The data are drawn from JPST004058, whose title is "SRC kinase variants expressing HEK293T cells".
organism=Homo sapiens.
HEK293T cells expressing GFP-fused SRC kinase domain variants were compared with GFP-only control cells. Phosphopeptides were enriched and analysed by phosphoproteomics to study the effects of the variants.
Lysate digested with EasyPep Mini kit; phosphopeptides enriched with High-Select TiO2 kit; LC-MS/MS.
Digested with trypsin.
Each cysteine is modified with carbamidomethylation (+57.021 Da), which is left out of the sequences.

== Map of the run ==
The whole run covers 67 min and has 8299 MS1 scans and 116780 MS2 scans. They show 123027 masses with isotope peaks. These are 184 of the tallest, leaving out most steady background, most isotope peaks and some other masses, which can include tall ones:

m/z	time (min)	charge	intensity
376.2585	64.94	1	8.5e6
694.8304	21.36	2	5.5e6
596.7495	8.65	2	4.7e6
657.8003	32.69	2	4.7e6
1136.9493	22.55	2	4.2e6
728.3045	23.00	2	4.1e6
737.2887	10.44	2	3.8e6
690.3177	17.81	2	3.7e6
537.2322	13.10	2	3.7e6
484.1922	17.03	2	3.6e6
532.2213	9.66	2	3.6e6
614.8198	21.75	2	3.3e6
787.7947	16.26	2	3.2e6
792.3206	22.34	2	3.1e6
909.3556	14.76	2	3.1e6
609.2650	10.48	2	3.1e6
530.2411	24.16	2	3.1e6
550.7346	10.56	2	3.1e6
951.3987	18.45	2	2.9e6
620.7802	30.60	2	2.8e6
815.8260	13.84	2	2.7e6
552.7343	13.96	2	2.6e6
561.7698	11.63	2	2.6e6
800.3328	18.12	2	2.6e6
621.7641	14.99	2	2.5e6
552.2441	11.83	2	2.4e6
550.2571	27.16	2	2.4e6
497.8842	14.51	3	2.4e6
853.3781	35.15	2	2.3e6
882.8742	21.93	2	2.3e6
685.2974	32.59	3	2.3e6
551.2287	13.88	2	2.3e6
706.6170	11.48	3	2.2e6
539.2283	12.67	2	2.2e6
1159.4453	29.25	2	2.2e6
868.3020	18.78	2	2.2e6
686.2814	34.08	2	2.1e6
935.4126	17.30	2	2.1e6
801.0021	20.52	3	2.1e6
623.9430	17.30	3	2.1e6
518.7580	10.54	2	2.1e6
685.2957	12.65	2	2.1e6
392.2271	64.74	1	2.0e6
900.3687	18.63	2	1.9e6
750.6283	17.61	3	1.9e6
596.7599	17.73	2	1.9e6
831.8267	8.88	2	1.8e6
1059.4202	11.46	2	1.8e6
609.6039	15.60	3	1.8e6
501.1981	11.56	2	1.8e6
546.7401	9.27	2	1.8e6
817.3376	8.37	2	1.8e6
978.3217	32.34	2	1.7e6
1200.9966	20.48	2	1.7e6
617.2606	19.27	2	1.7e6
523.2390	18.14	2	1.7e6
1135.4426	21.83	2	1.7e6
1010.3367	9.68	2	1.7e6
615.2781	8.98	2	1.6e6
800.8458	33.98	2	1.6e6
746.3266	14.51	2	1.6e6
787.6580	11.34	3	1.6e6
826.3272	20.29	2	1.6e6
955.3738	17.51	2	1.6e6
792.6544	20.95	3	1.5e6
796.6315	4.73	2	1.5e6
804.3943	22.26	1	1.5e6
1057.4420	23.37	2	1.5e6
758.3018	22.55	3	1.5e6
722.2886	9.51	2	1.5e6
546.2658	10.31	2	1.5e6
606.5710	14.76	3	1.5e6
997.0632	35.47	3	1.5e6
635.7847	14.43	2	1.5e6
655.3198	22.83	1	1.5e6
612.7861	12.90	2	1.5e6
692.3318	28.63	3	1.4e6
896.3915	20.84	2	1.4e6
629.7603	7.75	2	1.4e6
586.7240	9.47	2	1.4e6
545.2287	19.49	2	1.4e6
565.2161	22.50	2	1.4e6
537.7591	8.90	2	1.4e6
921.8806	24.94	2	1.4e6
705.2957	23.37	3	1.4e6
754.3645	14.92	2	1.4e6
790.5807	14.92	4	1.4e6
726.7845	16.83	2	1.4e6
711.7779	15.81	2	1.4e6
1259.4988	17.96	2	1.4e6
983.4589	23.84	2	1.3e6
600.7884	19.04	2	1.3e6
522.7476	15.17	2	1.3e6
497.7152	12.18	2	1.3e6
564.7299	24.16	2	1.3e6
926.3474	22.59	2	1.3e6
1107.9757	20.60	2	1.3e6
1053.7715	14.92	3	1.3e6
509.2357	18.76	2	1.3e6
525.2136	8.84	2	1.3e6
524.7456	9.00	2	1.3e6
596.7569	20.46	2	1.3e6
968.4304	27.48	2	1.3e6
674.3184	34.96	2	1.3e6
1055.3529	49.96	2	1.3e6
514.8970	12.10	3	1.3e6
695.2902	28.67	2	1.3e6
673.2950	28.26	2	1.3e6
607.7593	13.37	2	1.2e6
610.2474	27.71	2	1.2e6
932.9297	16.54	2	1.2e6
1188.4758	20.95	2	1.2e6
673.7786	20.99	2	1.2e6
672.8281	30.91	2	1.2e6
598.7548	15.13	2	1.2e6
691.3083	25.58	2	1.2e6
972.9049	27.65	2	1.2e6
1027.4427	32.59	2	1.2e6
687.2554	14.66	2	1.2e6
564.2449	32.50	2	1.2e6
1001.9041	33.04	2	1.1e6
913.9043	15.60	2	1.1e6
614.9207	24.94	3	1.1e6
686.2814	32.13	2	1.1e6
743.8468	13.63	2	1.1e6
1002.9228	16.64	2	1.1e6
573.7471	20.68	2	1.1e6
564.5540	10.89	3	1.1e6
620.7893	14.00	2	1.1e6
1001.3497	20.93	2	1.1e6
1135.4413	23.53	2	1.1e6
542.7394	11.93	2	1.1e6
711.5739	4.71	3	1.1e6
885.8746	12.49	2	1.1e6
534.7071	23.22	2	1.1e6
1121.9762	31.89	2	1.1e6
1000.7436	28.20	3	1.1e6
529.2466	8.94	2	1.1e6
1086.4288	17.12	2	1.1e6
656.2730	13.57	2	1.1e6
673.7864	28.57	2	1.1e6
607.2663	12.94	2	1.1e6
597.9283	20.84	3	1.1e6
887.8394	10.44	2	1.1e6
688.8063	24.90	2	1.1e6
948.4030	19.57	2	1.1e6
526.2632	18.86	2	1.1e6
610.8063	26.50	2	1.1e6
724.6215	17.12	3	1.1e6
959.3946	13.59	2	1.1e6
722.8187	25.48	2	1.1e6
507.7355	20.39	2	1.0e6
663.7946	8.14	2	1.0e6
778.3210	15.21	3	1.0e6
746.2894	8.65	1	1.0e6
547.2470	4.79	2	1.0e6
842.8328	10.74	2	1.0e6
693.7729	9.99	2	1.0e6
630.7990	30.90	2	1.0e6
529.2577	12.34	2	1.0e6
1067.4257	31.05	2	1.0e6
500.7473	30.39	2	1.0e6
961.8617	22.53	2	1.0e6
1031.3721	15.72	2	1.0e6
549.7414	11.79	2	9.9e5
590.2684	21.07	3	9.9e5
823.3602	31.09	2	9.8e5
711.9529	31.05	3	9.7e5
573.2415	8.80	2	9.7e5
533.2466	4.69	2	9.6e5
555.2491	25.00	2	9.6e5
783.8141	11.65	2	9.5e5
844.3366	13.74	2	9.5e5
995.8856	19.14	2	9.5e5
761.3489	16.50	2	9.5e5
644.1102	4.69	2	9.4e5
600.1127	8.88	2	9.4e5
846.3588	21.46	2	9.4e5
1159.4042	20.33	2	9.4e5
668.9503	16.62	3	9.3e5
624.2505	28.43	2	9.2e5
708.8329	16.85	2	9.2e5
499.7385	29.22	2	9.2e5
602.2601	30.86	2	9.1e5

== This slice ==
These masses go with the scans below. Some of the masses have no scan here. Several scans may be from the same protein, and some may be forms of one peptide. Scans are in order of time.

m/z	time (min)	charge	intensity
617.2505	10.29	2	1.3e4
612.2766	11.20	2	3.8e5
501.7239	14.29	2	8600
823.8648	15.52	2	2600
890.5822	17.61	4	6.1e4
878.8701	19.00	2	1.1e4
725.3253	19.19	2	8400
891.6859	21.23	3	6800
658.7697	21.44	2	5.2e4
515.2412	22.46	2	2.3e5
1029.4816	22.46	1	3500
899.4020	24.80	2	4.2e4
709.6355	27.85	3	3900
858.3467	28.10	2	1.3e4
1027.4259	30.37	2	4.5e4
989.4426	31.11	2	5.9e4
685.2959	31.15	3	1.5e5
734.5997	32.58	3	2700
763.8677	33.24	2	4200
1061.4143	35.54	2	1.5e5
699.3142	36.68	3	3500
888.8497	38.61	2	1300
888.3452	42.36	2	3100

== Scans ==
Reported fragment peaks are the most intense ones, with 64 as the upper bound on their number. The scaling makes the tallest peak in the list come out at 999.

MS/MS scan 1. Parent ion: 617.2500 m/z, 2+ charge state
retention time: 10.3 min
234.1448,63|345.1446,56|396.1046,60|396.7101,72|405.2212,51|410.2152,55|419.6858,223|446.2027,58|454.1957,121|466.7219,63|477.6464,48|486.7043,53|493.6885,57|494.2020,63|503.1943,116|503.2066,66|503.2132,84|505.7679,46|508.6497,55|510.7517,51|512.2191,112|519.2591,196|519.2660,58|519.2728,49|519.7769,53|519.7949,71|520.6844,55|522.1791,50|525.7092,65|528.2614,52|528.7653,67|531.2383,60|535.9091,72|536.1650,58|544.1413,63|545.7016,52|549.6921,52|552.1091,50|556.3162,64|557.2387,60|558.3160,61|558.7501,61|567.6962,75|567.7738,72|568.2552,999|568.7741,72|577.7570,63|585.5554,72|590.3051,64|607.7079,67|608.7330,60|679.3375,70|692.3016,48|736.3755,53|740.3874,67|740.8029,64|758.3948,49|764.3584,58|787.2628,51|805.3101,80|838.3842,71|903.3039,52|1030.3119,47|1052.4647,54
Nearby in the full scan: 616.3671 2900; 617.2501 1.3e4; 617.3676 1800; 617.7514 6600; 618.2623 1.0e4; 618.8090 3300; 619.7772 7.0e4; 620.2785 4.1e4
Candidate peptides:
#1 LDS(+79.97)PSRS(+79.97)PSK - 0.75
#2 LDS(+79.97)PS(+79.97)RSPSK - 0.15
Annotation (best match): 234.1448 [y2], 503.1943 [y8 2+], 556.3162 [y5-H3PO4], 568.2552 [p-H3PO4 2+], 608.7330 [p-NH3 2+], 805.3101 [b7-H3PO4], 838.3842 [y7], 903.3039 [b7]

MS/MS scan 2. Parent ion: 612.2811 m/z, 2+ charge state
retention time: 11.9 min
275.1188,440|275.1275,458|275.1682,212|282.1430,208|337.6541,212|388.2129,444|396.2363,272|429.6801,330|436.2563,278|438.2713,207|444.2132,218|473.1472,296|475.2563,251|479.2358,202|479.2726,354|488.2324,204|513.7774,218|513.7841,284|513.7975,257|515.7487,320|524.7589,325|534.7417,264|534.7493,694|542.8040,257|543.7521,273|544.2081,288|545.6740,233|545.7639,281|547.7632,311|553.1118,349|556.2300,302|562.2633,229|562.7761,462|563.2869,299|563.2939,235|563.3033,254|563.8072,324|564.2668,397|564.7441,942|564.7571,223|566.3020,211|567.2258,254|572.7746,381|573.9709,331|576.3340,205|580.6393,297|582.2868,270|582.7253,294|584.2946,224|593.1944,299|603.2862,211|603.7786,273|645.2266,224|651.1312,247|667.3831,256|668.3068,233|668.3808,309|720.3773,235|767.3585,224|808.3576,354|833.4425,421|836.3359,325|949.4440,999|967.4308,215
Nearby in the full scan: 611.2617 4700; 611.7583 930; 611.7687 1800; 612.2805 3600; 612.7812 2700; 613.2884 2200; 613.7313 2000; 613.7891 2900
Candidate peptides:
#1 HHPSS(+79.97)PLPGSK - 0.70
#2 HHPS(+79.97)SPLPGSK - 0.20
Annotation (best match): 275.1275 [b2], 388.2129 [y4], 534.7493 [y10-H2O 2+], 543.7521 [y10 2+], 563.2939 [p-H3PO4 2+], 603.2862 [p-H2O 2+], 603.7786 [p-NH3 2+], 667.3831 [y7-H3PO4], 836.3359 [b7], 949.4440 [y9]

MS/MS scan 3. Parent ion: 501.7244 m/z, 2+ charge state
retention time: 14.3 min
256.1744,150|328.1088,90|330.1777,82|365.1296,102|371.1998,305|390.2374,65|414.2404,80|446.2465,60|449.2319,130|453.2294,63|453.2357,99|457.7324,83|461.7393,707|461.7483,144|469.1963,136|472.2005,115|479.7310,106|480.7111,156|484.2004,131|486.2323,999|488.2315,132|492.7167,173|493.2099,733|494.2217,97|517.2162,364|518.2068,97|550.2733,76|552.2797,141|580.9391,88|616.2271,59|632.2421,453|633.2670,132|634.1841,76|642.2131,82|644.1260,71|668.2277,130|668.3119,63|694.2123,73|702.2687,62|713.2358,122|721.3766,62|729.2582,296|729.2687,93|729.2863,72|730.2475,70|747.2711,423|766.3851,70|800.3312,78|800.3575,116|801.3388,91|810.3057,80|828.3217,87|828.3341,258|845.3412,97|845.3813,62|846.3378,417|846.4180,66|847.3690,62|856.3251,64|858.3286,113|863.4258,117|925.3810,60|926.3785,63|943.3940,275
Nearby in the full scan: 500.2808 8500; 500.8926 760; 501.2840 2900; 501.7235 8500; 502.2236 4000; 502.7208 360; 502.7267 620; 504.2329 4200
Candidate peptides:
#1 RVDDY(+79.97)VR - 0.99
Annotation: 256.1744 [b2], 365.1296 [b5 2+], 371.1998 [b3], 469.1963 [b4-NH3], 486.2323 [b4], 492.7167 [p-H2O 2+], 493.2099 [p-NH3 2+], 517.2162 [y3], 632.2421 [y4], 729.2582 [b5], 730.2475 [y5-NH3], 747.2711 [y5], 800.3312 [a6], 810.3057 [b6-H2O], 828.3341 [b6], 846.3378 [y6]

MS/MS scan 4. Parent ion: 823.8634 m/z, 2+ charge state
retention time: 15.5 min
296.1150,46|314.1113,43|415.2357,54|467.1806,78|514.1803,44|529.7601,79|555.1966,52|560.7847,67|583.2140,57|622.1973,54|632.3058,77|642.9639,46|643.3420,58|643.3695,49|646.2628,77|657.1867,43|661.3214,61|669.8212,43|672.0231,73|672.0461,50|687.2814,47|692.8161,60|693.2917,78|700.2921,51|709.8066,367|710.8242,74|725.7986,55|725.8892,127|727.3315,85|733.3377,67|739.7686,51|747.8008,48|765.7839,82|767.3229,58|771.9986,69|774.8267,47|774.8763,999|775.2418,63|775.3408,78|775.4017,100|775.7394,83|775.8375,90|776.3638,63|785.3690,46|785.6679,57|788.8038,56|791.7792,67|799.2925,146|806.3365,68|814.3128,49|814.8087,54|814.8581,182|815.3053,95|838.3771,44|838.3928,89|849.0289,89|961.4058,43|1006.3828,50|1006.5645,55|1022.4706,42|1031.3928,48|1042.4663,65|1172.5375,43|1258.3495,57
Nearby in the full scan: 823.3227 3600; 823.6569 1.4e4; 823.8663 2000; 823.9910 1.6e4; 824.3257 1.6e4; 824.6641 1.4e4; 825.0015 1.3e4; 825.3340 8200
Candidate peptides:
#1 IDGKLDS(+79.97)PSRS(+79.97)PSK - 0.40
#2 IDGKLDS(+79.97)PSRSPS(+79.97)K - 0.30
#3 IDGKLDS(+79.97)PS(+79.97)RSPSK - 0.15
#4 something else - 0.15
Annotation (best match): 632.3058 [y11-H3PO4 2+], 643.3420 [y6-H3PO4], 709.8066 [y12 2+], 767.3229 [y13 2+], 774.8763 [p-H3PO4 2+], 814.8581 [p-H2O 2+], 838.3771 [y7]

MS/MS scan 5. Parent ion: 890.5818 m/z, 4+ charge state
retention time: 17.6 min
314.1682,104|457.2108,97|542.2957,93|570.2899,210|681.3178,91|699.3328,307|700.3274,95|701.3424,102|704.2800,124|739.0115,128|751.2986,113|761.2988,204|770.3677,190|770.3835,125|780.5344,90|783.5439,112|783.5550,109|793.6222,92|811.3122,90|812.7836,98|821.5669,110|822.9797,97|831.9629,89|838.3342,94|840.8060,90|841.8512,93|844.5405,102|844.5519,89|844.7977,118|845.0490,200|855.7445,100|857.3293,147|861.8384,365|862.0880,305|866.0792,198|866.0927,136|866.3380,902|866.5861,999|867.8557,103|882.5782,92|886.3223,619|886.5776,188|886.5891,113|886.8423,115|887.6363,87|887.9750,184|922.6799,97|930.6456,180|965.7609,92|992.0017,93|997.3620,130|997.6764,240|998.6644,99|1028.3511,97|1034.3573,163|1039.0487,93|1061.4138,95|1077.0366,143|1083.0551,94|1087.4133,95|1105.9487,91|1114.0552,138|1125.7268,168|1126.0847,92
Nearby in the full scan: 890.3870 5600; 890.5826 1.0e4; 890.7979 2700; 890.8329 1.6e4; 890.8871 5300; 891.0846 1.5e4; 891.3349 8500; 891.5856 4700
Candidate peptides:
#1 ALEQQEAESDS(+79.97)S(+79.97)DTEEKDDDDDDEEDVGKR - 0.15
#2 ALEQQEAES(+79.97)DSS(+79.97)DTEEKDDDDDDEEDVGKR - 0.15
#3 ALEQQEAES(+79.97)DS(+79.97)SDTEEKDDDDDDEEDVGKR - 0.10
#4 ALEQQEAESDS(+79.97)SDT(+79.97)EEKDDDDDDEEDVGKR - 0.05
#5 something else - 0.55
Annotation (best match): 314.1682 [b3], 542.2957 [a5], 570.2899 [b5], 681.3178 [b6-H2O], 699.3328 [b6], 704.2800 [y12 2+], 770.3677 [b7], 844.5519 [y28 4+], 844.7977 [y28 4+ isotope], 845.0490 [y28 4+ 2nd isotope], 866.0792 [p-H3PO4 4+], 886.3223 [p-NH3 4+], 886.5776 [p-NH3 4+ isotope], 887.6363 [y22 3+], 887.9750 [y22 3+ isotope], 930.6456 [y23 3+], 1125.7268 [y28 3+]

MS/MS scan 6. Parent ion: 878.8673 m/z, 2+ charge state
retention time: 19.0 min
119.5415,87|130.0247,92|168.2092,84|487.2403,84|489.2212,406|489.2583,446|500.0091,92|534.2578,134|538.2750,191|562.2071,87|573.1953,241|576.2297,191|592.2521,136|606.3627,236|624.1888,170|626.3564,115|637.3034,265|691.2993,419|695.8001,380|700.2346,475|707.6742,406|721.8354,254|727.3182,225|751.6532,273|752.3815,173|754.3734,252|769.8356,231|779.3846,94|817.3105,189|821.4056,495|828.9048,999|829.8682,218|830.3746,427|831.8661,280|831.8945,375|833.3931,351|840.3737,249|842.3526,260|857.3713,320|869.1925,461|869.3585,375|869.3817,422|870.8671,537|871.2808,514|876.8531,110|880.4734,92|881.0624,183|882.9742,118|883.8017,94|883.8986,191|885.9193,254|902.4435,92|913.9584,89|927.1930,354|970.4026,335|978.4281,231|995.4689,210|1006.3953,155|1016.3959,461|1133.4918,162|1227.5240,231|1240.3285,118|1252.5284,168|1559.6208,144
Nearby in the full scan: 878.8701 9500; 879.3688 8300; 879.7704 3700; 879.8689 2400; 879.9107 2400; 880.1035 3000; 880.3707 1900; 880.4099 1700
Candidate peptides: no confident match

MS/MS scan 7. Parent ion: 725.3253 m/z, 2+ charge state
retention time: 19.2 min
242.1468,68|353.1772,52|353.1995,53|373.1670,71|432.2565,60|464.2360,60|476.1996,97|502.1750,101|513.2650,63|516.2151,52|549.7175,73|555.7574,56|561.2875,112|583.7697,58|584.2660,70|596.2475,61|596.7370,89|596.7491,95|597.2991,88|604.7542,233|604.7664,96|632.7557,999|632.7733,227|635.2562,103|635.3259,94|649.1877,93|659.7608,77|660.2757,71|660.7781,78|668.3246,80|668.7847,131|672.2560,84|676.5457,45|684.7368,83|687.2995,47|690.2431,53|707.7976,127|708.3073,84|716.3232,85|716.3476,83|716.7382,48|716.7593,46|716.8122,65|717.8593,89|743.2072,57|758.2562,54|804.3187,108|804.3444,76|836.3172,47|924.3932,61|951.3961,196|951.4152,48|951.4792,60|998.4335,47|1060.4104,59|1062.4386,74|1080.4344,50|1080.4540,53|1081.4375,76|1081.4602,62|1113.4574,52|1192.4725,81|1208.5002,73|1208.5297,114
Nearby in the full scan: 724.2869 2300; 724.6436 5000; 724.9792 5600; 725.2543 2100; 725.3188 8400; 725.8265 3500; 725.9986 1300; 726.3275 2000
Candidate peptides:
#1 LQQEFY(+79.97)EEKR - 0.99
Annotation: 242.1468 [b2], 353.1772 [b3-NH3], 432.2565 [y3], 476.1996 [y6 2+], 596.2475 [y8-NH3 2+], 604.7542 [y8 2+], 649.1877 [int(EFY(+79.97)E)], 660.2757 [y9-NH3 2+], 660.7781 [y9-NH3 2+ isotope], 668.7847 [y9 2+], 716.3232 [p-H2O 2+], 716.8122 [p-NH3 2+], 804.3187 [y5], 951.3961 [y6], 1062.4386 [y7-H2O], 1080.4344 [y7], 1208.5002 [y8]

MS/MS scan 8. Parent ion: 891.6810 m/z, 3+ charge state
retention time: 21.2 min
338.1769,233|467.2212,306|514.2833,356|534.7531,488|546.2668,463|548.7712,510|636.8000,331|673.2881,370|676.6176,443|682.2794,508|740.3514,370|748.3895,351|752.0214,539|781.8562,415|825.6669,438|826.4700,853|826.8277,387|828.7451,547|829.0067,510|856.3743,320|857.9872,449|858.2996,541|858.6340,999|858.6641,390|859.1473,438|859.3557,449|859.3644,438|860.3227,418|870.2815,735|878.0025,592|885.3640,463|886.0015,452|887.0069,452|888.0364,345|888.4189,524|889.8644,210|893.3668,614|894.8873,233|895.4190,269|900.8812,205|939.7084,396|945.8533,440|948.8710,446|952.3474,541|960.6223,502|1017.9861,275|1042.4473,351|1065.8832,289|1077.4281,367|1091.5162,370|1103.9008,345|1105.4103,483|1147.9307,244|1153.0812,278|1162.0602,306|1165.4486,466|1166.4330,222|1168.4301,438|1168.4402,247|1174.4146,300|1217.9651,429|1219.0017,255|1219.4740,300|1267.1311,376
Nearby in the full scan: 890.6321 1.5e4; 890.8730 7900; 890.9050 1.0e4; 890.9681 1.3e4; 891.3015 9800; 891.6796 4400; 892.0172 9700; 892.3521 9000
Candidate peptides:
#1 THVESCCEETY(+79.97)ETLDHGSEPGR - 0.55
#2 something else - 0.45
Annotation: 338.1769 [b3], 467.2212 [b4], 534.7531 [y10 2+], 826.8277 [y14-H2O 2+], 857.9872 [y21 3+], 886.0015 [p-NH3 3+], 1103.9008 [y18 2+], 1168.4301 [y19 2+], 1217.9651 [y20 2+]

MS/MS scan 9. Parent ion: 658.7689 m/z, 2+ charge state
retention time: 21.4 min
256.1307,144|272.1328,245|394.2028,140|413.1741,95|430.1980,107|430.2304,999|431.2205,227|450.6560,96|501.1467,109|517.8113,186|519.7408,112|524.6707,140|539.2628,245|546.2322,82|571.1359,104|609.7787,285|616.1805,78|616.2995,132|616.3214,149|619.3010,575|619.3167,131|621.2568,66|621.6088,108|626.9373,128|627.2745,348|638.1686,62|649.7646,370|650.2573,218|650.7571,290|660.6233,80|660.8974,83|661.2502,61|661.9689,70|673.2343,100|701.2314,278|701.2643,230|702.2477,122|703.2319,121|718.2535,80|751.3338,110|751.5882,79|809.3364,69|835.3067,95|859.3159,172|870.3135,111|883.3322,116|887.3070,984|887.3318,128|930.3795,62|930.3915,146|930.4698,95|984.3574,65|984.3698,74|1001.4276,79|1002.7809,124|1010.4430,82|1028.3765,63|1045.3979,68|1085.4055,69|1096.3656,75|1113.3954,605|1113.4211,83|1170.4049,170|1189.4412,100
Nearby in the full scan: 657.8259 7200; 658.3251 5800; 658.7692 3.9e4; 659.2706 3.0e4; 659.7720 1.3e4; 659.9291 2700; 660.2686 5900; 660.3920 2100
Candidate peptides:
#1 RDDAY(+79.97)WPEGK - 0.99
Annotation: 272.1328 [b2], 430.2304 [y4], 609.7787 [p-H3PO4 2+], 616.1805 [int(DAY(+79.97)W)], 616.2995 [y5], 649.7646 [p-H2O 2+], 650.2573 [p-NH3 2+], 650.7571 [p-NH3 2+ isotope], 673.2343 [a5], 701.2314 [b5], 859.3159 [a6], 887.3070 [b6], 930.3795 [y7], 984.3574 [b7], 1028.3765 [y8-NH3], 1045.3979 [y8], 1085.4055 [a8], 1096.3656 [b8-NH3], 1113.3954 [b8], 1170.4049 [b9]

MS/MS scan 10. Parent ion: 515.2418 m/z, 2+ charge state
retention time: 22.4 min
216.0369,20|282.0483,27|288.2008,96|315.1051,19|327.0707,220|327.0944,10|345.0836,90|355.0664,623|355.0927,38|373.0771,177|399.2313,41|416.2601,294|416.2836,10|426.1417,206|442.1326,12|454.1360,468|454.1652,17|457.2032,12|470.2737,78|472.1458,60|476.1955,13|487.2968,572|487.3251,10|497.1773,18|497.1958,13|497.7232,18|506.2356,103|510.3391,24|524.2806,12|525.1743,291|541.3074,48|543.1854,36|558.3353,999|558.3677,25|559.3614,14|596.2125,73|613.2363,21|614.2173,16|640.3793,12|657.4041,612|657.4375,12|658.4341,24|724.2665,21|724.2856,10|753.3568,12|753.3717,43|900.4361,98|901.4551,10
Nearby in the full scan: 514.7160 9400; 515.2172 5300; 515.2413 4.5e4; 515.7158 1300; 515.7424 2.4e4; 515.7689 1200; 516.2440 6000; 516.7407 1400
Candidate peptides:
#1 EY(+79.97)VAAQLR - 0.99
Annotation: 288.2008 [y2], 345.0836 [a2], 355.0664 [b2-H2O], 373.0771 [b2], 399.2313 [y3-NH3], 416.2601 [y3], 454.1360 [b3-H2O], 470.2737 [y4-NH3], 472.1458 [b3], 487.2968 [y4], 506.2356 [p-H2O 2+], 525.1743 [b4-H2O], 541.3074 [y5-NH3], 543.1854 [b4], 558.3353 [y5], 596.2125 [b5-H2O], 614.2173 [b5], 640.3793 [y6-NH3], 657.4041 [y6], 724.2665 [b6-H2O], 900.4361 [y7]

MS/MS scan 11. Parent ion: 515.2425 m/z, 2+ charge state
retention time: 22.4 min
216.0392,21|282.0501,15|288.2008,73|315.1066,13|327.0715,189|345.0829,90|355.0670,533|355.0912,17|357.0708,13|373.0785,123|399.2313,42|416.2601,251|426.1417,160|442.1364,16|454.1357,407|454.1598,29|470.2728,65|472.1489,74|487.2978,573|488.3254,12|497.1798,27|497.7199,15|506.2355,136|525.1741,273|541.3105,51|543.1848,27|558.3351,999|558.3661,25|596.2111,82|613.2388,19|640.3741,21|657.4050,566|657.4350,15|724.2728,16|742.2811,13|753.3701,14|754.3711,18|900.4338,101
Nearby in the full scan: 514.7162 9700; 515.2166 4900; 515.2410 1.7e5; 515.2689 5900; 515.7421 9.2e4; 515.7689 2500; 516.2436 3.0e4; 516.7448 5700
The same precursor as scan 10 and at about the same time. The peaks in common include that scan's b3, b4, y2, y3, y4, y5, y6 and y7.
Candidate peptides:
#1 EY(+79.97)VAAQLR - 0.99
Annotation: 288.2008 [y2], 345.0829 [a2], 355.0670 [b2-H2O], 373.0785 [b2], 399.2313 [y3-NH3], 416.2601 [y3], 454.1357 [b3-H2O], 470.2728 [y4-NH3], 472.1489 [b3], 487.2978 [y4], 506.2355 [p-H2O 2+], 525.1741 [b4-H2O], 541.3105 [y5-NH3], 543.1848 [b4], 558.3351 [y5], 596.2111 [b5-H2O], 640.3741 [y6-NH3], 657.4050 [y6], 724.2728 [b6-H2O], 742.2811 [b6], 900.4338 [y7]

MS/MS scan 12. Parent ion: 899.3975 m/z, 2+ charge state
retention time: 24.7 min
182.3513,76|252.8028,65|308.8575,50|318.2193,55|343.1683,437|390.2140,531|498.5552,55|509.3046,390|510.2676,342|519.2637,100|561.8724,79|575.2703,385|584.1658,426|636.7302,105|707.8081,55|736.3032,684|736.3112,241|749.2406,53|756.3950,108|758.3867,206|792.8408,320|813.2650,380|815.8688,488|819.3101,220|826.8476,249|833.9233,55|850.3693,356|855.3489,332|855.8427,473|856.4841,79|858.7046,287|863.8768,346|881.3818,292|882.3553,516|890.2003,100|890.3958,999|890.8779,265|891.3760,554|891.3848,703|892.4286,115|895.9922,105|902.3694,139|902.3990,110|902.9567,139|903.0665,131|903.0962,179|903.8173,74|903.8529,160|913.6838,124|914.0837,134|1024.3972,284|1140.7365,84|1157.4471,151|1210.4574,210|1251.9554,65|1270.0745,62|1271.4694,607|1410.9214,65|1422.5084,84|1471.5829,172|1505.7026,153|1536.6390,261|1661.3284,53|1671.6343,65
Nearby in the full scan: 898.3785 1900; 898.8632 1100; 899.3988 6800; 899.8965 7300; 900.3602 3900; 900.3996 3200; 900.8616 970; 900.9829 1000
Candidate peptides:
#1 VNLSLNDSHY(+79.97)GQQDK - 0.98
Annotation: 509.3046 [b5-H2O], 575.2703 [y5], 736.3032 [y12 2+], 756.3950 [b7], 792.8408 [y13 2+], 890.3958 [p-H2O 2+], 890.8779 [p-NH3 2+], 891.3760 [p-NH3 2+ isotope], 1024.3972 [y8-H2O], 1157.4471 [y9], 1271.4694 [y10], 1471.5829 [y12], 1536.6390 [b13]

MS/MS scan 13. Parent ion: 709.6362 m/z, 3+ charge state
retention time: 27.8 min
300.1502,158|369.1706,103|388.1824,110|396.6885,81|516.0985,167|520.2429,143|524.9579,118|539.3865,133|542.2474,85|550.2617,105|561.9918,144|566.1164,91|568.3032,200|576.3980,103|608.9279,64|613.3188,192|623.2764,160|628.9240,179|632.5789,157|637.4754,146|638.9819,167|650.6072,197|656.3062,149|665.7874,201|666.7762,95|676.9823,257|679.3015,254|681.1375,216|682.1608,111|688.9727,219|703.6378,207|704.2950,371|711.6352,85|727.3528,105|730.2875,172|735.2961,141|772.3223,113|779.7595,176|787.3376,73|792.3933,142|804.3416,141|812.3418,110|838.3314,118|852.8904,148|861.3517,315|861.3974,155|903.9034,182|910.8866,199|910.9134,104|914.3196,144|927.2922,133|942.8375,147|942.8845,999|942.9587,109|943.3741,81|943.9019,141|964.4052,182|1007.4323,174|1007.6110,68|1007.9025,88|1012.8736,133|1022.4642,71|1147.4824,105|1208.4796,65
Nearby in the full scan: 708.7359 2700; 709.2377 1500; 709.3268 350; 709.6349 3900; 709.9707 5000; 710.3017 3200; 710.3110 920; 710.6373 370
Candidate peptides: unidentified

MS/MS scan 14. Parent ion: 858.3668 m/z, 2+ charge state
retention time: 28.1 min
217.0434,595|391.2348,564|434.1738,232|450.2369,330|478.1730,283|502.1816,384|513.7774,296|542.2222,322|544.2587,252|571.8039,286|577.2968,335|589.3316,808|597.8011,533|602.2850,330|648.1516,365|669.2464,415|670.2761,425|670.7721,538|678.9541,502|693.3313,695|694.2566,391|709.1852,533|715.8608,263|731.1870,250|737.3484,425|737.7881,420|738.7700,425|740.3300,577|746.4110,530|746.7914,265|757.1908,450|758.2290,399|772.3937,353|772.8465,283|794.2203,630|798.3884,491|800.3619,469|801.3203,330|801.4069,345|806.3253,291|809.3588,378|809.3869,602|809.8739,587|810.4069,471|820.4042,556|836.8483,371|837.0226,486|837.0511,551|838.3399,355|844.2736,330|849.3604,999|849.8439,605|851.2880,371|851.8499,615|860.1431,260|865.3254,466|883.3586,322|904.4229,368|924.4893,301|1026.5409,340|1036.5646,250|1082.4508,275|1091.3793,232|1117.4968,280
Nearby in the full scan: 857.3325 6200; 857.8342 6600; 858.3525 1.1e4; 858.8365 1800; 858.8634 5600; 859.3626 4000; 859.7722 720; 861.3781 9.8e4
Candidate peptides:
#1 YS(+79.97)MDNTPHTPTPFK - 0.60
#2 YSMDNT(+79.97)PHTPTPFK - 0.25
Annotation (best match): 391.2348 [y3], 589.3316 [y5], 693.3313 [y12 2+], 694.2566 [b6-H3PO4], 809.3588 [p-H3PO4 2+], 810.4069 [y7-NH3], 849.3604 [p-H2O 2+], 849.8439 [p-NH3 2+], 924.4893 [y8]

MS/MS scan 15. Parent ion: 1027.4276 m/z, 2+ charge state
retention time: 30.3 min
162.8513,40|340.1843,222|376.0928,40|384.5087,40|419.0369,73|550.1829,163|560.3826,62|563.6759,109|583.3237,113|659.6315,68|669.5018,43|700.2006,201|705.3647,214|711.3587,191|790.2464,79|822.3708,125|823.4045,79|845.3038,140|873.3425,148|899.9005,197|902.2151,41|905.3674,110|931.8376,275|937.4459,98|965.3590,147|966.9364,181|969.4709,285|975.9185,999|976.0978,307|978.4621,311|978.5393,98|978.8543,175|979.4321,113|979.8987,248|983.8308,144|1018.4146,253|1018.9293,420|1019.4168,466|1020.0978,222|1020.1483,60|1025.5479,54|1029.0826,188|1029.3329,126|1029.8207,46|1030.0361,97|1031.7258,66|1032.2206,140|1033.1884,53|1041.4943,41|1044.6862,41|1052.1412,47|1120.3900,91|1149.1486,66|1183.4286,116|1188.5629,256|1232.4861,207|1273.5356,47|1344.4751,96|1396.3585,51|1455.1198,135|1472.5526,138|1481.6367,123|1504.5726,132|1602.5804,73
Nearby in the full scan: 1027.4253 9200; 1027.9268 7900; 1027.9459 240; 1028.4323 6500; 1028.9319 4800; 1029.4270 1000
Candidate peptides:
#1 LPEIEEYY(+79.97)DGNTSSNSR - 0.50
#2 LPEIEEY(+79.97)YDGNTSSNSR - 0.35
Annotation (best match): 340.1843 [b3], 711.3587 [b6], 822.3708 [y8], 1018.4146 [p-H2O 2+], 1018.9293 [p-NH3 2+], 1232.4861 [b9], 1472.5526 [y12], 1504.5726 [b12]

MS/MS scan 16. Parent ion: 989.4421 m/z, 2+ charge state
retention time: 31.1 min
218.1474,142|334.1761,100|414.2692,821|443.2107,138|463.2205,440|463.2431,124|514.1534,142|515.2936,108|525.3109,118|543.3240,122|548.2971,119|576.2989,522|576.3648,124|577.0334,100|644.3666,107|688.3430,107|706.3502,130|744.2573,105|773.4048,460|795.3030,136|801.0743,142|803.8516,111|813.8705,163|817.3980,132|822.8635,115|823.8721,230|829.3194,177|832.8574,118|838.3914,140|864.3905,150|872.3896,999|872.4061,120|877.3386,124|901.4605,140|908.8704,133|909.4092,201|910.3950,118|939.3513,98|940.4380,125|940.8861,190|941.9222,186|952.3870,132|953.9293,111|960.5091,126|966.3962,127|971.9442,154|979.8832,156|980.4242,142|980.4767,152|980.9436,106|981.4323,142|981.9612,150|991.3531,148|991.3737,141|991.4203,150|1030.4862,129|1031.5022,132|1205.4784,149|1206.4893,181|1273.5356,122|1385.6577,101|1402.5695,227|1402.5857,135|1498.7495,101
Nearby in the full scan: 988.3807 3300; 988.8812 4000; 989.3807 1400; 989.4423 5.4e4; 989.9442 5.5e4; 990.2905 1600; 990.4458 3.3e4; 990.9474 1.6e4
Candidate peptides:
#1 AYVEIEY(+79.97)EQETEPVAK - 0.99
Annotation: 218.1474 [y2], 334.1761 [b3], 414.2692 [y4], 463.2205 [b4], 525.3109 [y5-H2O], 543.3240 [y5], 576.2989 [b5], 644.3666 [y6], 773.4048 [y7], 822.8635 [y13 2+], 872.3896 [y14 2+], 901.4605 [y8], 940.4380 [p-H3PO4 2+], 953.9293 [y15 2+], 980.4242 [p-H2O 2+], 980.9436 [p-NH3 2+], 1030.4862 [y9], 1205.4784 [b9], 1206.4893 [b9 isotope], 1273.5356 [y10], 1402.5695 [y11]

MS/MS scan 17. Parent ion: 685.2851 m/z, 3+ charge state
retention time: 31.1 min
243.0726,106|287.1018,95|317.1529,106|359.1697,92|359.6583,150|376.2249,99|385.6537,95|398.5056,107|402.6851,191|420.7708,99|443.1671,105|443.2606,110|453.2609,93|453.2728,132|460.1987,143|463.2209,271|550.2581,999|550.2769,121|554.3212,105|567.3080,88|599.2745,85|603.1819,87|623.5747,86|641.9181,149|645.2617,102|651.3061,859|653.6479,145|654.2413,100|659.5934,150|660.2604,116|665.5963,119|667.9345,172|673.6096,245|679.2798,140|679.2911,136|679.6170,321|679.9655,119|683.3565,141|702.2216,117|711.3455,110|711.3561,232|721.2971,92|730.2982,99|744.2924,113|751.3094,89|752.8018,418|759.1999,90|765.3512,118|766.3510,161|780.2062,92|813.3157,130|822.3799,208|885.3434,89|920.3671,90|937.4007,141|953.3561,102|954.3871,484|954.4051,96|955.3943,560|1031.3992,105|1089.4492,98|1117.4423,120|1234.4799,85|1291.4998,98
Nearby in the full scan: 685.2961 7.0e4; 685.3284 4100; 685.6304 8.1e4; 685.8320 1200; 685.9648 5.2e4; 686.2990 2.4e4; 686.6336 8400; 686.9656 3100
Candidate peptides:
#1 LPEIEEY(+79.97)YDGNTSSNSR - 0.90
#2 LPEIEEYY(+79.97)DGNTSSNSR - 0.10
Annotation (best match): 317.1529 [y6-H2O 2+], 359.1697 [y3-NH3], 402.6851 [y8-H2O 2+], 453.2728 [b4], 460.1987 [y9-H2O 2+], 463.2209 [y4], 550.2581 [y5], 651.3061 [y6], 679.2798 [p-H2O 3+], 679.6170 [p-NH3 3+], 711.3561 [b6], 765.3512 [y7], 822.3799 [y8], 920.3671 [y9-NH3], 937.4007 [y9], 954.3871 [b7], 955.3943 [b7 isotope], 1089.4492 [a8], 1117.4423 [b8]

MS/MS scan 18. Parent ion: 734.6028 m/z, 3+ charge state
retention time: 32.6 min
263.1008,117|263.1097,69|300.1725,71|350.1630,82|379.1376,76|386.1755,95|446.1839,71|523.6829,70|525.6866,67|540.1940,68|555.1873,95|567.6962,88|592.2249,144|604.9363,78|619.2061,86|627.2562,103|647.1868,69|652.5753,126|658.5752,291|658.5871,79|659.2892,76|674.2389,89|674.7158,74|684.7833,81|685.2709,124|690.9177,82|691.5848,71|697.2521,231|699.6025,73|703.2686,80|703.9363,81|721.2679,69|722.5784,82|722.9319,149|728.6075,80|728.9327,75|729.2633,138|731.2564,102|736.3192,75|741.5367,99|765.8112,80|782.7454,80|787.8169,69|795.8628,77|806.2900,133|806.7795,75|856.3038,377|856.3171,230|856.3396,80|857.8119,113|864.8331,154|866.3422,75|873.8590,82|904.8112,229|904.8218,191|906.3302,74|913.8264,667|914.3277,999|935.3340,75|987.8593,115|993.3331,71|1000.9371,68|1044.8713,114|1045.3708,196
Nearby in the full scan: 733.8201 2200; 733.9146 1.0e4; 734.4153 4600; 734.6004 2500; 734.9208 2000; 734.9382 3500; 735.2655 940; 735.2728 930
Candidate peptides:
#1 (+42.01)-ADFDTYDDRAY(+79.97)SS(+79.97)FGGGR - 0.25
#2 (+42.01)-ADFDTYDDRAYS(+79.97)S(+79.97)FGGGR - 0.25
#3 (+42.01)-ADFDTYDDRAY(+79.97)S(+79.97)SFGGGR - 0.15
#4 (+42.01)-ADFDTY(+79.97)DDRAYSS(+79.97)FGGGR - 0.10
#5 something else - 0.25
Annotation (best match): 592.2249 [b5], 658.5752 [y16 3+], 728.6075 [p-H2O 3+], 728.9327 [p-NH3 3+], 729.2633 [y7-H2O], 806.2900 [b13-H3PO4 2+], 856.3171 [y14 2+], 864.8331 [y15-H3PO4 2+], 904.8218 [y15-H2O 2+], 913.8264 [y15 2+], 914.3277 [y15 2+ isotope], 1044.8713 [y17 2+], 1045.3708 [y17 2+ isotope]

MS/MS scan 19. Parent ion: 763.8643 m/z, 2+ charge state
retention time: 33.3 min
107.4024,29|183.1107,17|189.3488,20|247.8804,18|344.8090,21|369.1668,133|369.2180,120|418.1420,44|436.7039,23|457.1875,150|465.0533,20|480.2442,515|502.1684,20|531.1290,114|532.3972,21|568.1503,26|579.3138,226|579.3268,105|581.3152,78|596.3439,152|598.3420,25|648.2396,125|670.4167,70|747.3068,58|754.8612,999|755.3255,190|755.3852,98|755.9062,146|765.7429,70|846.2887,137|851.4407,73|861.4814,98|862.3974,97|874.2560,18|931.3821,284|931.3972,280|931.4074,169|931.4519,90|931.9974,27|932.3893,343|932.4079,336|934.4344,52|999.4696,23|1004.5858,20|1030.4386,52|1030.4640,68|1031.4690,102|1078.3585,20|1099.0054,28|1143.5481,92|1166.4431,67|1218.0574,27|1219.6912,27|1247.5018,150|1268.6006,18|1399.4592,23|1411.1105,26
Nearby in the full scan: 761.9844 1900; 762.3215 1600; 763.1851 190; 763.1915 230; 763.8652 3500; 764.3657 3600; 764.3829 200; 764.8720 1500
Candidate peptides:
#1 QPSALVPSVTEY(+79.97)R - 0.99
Annotation: 480.2442 [b5-NH3], 579.3138 [b6-NH3], 596.3439 [b6], 648.2396 [y4], 747.3068 [y5], 754.8612 [p-H2O 2+], 861.4814 [b9-H2O], 931.3972 [y7], 1030.4640 [y8], 1143.5481 [y9]

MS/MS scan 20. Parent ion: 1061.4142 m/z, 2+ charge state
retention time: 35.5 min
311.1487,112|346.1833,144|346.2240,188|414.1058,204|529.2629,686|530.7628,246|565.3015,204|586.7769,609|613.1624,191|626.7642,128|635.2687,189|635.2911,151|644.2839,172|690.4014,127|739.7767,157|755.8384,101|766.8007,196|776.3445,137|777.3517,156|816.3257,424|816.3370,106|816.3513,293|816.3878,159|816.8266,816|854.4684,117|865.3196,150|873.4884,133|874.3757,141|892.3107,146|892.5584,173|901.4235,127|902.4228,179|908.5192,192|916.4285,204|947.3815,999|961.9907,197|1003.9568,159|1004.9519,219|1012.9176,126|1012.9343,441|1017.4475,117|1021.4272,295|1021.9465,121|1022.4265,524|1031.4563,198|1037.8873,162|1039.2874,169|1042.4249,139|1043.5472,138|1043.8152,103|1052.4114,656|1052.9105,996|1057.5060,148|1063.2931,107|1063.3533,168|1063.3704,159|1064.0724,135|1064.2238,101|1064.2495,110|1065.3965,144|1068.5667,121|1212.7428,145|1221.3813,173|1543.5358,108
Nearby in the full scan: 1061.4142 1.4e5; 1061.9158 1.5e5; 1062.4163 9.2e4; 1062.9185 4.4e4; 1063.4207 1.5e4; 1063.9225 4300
Candidate peptides:
#1 (+42.01)-ADFDT(+79.97)YDDRAYSSFGGGR - 0.55
#2 (+42.01)-ADFDTY(+79.97)DDRAYSSFGGGR - 0.35
Annotation (best match): 346.1833 [y4], 529.2629 [y10 2+], 586.7769 [y11 2+], 635.2911 [y12-H2O 2+], 644.2839 [y12 2+], 816.3257 [y14 2+], 865.3196 [y15-NH3 2+], 901.4235 [y9], 947.3815 [y16 2+], 1052.4114 [p-H2O 2+], 1052.9105 [p-NH3 2+], 1057.5060 [y10]

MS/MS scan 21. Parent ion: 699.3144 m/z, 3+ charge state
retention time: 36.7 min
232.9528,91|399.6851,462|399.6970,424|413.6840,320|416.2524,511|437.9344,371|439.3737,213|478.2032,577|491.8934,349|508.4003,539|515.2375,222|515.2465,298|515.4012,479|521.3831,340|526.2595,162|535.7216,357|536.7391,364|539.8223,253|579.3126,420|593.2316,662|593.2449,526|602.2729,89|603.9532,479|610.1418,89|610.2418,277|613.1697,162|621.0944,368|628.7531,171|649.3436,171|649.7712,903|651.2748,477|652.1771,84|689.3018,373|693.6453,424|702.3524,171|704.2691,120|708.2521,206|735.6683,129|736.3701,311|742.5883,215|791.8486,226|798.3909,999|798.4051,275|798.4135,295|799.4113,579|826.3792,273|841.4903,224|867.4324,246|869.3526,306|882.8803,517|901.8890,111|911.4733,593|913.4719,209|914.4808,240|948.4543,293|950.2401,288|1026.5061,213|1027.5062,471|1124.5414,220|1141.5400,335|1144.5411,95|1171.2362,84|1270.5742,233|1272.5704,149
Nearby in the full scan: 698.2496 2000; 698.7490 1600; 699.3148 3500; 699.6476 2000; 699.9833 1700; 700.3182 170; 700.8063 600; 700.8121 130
Candidate peptides:
#1 RGWDSSHEDDLPVY(+79.97)LAR - 0.99
Annotation: 399.6970 [y6 2+], 413.6840 [b7 2+], 478.2032 [b8 2+], 515.2375 [b4], 535.7216 [b9 2+], 593.2316 [b10 2+], 602.2729 [b5], 649.7712 [b11 2+], 689.3018 [b6], 693.6453 [p-NH3 3+], 798.3909 [y6], 869.3526 [b14 2+], 911.4733 [y7], 1026.5061 [y8], 1141.5400 [y9], 1270.5742 [y10]

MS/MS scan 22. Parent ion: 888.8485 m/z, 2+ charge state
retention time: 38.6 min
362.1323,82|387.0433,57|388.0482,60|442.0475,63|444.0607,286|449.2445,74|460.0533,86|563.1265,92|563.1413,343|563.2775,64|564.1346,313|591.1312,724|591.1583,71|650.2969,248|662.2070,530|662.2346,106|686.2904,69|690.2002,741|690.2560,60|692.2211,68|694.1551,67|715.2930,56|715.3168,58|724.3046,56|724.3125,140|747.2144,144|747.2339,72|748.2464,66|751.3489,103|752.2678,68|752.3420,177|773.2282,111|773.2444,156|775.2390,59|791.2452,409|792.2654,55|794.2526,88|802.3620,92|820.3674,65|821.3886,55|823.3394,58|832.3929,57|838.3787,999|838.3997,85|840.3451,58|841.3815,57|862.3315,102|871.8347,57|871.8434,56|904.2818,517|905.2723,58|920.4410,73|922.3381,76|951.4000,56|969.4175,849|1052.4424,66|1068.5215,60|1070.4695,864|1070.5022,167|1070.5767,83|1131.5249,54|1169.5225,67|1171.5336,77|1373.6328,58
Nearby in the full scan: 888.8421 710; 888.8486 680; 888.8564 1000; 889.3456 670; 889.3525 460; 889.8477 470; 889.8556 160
Candidate peptides:
#1 CY(+79.97)GFVTMSTSDEATK - 0.99
Annotation: 563.2775 [y5], 650.2969 [y6], 751.3489 [y7], 820.3674 [y8-H2O], 838.3787 [y8], 951.4000 [y9-H2O], 969.4175 [y9], 1052.4424 [y10-H2O], 1070.4695 [y10], 1169.5225 [y11], 1373.6328 [y13]

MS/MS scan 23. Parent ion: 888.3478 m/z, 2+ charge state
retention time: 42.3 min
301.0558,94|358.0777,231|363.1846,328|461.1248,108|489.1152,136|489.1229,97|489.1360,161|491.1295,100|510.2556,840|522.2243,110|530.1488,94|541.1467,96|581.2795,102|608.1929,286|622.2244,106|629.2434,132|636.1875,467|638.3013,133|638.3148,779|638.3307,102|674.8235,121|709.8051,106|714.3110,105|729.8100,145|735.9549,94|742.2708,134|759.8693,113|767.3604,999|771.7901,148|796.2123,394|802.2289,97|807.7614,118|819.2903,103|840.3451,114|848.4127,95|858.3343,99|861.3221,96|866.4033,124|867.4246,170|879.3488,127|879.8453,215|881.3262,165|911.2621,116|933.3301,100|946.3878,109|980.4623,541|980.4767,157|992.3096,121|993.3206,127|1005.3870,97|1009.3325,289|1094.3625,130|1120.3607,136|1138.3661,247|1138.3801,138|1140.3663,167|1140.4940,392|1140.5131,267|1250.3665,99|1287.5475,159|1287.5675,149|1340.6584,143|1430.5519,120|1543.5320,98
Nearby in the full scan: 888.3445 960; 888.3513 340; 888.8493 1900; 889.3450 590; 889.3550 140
Candidate peptides:
#1 Y(+79.97)GGMFCNVEGAFESK - 0.99
Annotation: 301.0558 [b2], 358.0777 [b3], 363.1846 [y3], 461.1248 [a4], 489.1229 [b4], 510.2556 [y4], 608.1929 [a5], 636.1875 [b5], 638.3148 [y6], 709.8051 [y12 2+], 729.8100 [y13-NH3 2+], 767.3604 [y7], 796.2123 [b6], 848.4127 [y8-H2O], 879.3488 [p-H2O 2+], 879.8453 [p-NH3 2+], 980.4623 [y9], 992.3096 [b8-NH3], 993.3206 [b8-NH3 isotope], 1009.3325 [b8], 1120.3607 [b9-H2O], 1138.3801 [b9], 1140.4940 [y10], 1287.5675 [y11]

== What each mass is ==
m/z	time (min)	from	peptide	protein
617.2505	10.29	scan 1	LDS(+79.97)PSRS(+79.97)PSK (site uncertain)	C2CD2L
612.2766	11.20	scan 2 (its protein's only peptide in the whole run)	HHPSS(+79.97)PLPGSK (site uncertain)	KANSL3 (rests on one peptide)
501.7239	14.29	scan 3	RVDDY(+79.97)VR	IQCB1
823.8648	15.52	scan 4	IDGKLDS(+79.97)PSRS(+79.97)PSK (site uncertain)	C2CD2L
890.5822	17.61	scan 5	ALEQQEAESDS(+79.97)S(+79.97)DTEEKDDDDDDEEDVGKR (only a guess)	MAK16, if the peptide is right
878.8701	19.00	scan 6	unlabelled	-
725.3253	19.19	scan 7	LQQEFY(+79.97)EEKR	BCL9
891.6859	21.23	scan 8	THVESCCEETY(+79.97)ETLDHGSEPGR (uncertain)	PRR14L, if the peptide is right
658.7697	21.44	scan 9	RDDAY(+79.97)WPEGK	SAFB2
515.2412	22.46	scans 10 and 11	EY(+79.97)VAAQLR	SAFB2
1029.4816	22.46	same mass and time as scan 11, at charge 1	EY(+79.97)VAAQLR	SAFB2
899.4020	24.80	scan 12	VNLSLNDSHY(+79.97)GQQDK	PRR14L
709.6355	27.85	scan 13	unlabelled	-
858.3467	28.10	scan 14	YS(+79.97)MDNTPHTPTPFK (site uncertain)	MYBL2
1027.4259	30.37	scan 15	LPEIEEYY(+79.97)DGNTSSNSR (site uncertain)	DDX50
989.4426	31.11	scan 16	AYVEIEY(+79.97)EQETEPVAK	MAK16
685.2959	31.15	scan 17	LPEIEEY(+79.97)YDGNTSSNSR (site uncertain)	DDX50
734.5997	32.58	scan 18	(+42.01)-ADFDTYDDRAY(+79.97)SS(+79.97)FGGGR (only a guess)	EIF4H, if the peptide is right
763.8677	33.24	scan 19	QPSALVPSVTEY(+79.97)R	MYBL2
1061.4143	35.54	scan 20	(+42.01)-ADFDT(+79.97)YDDRAYSSFGGGR (site uncertain)	EIF4H
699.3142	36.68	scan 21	RGWDSSHEDDLPVY(+79.97)LAR	DPYSL3
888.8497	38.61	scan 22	CY(+79.97)GFVTMSTSDEATK	SAFB2
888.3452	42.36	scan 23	Y(+79.97)GGMFCNVEGAFESK	DPYSL3

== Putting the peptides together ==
- Scans 1 and 4: 2 peptides of Phospholipid transfer protein C2CD2L (C2CD2L, O14523). These scans cover residues 458-471 of its 706 residues.
- Scans 9, 10, 11 and 22: 3 peptides of Scaffold attachment factor B2 (SAFB2, Q14151). These scans cover residues 164-171, 449-463 and 737-746 of its 953 residues.
- Scans 14 and 19: 2 peptides of Myb-related protein B (MYBL2, P10244). These scans cover residues 360-372 and 510-523 of its 700 residues.
- Scans 21 and 23: 2 peptides of Isoform LCRMP-4 of Dihydropyrimidinase-related protein 3 (DPYSL3, Q14195-2). These scans cover residues 6-22 and 34-48 of its 684 residues.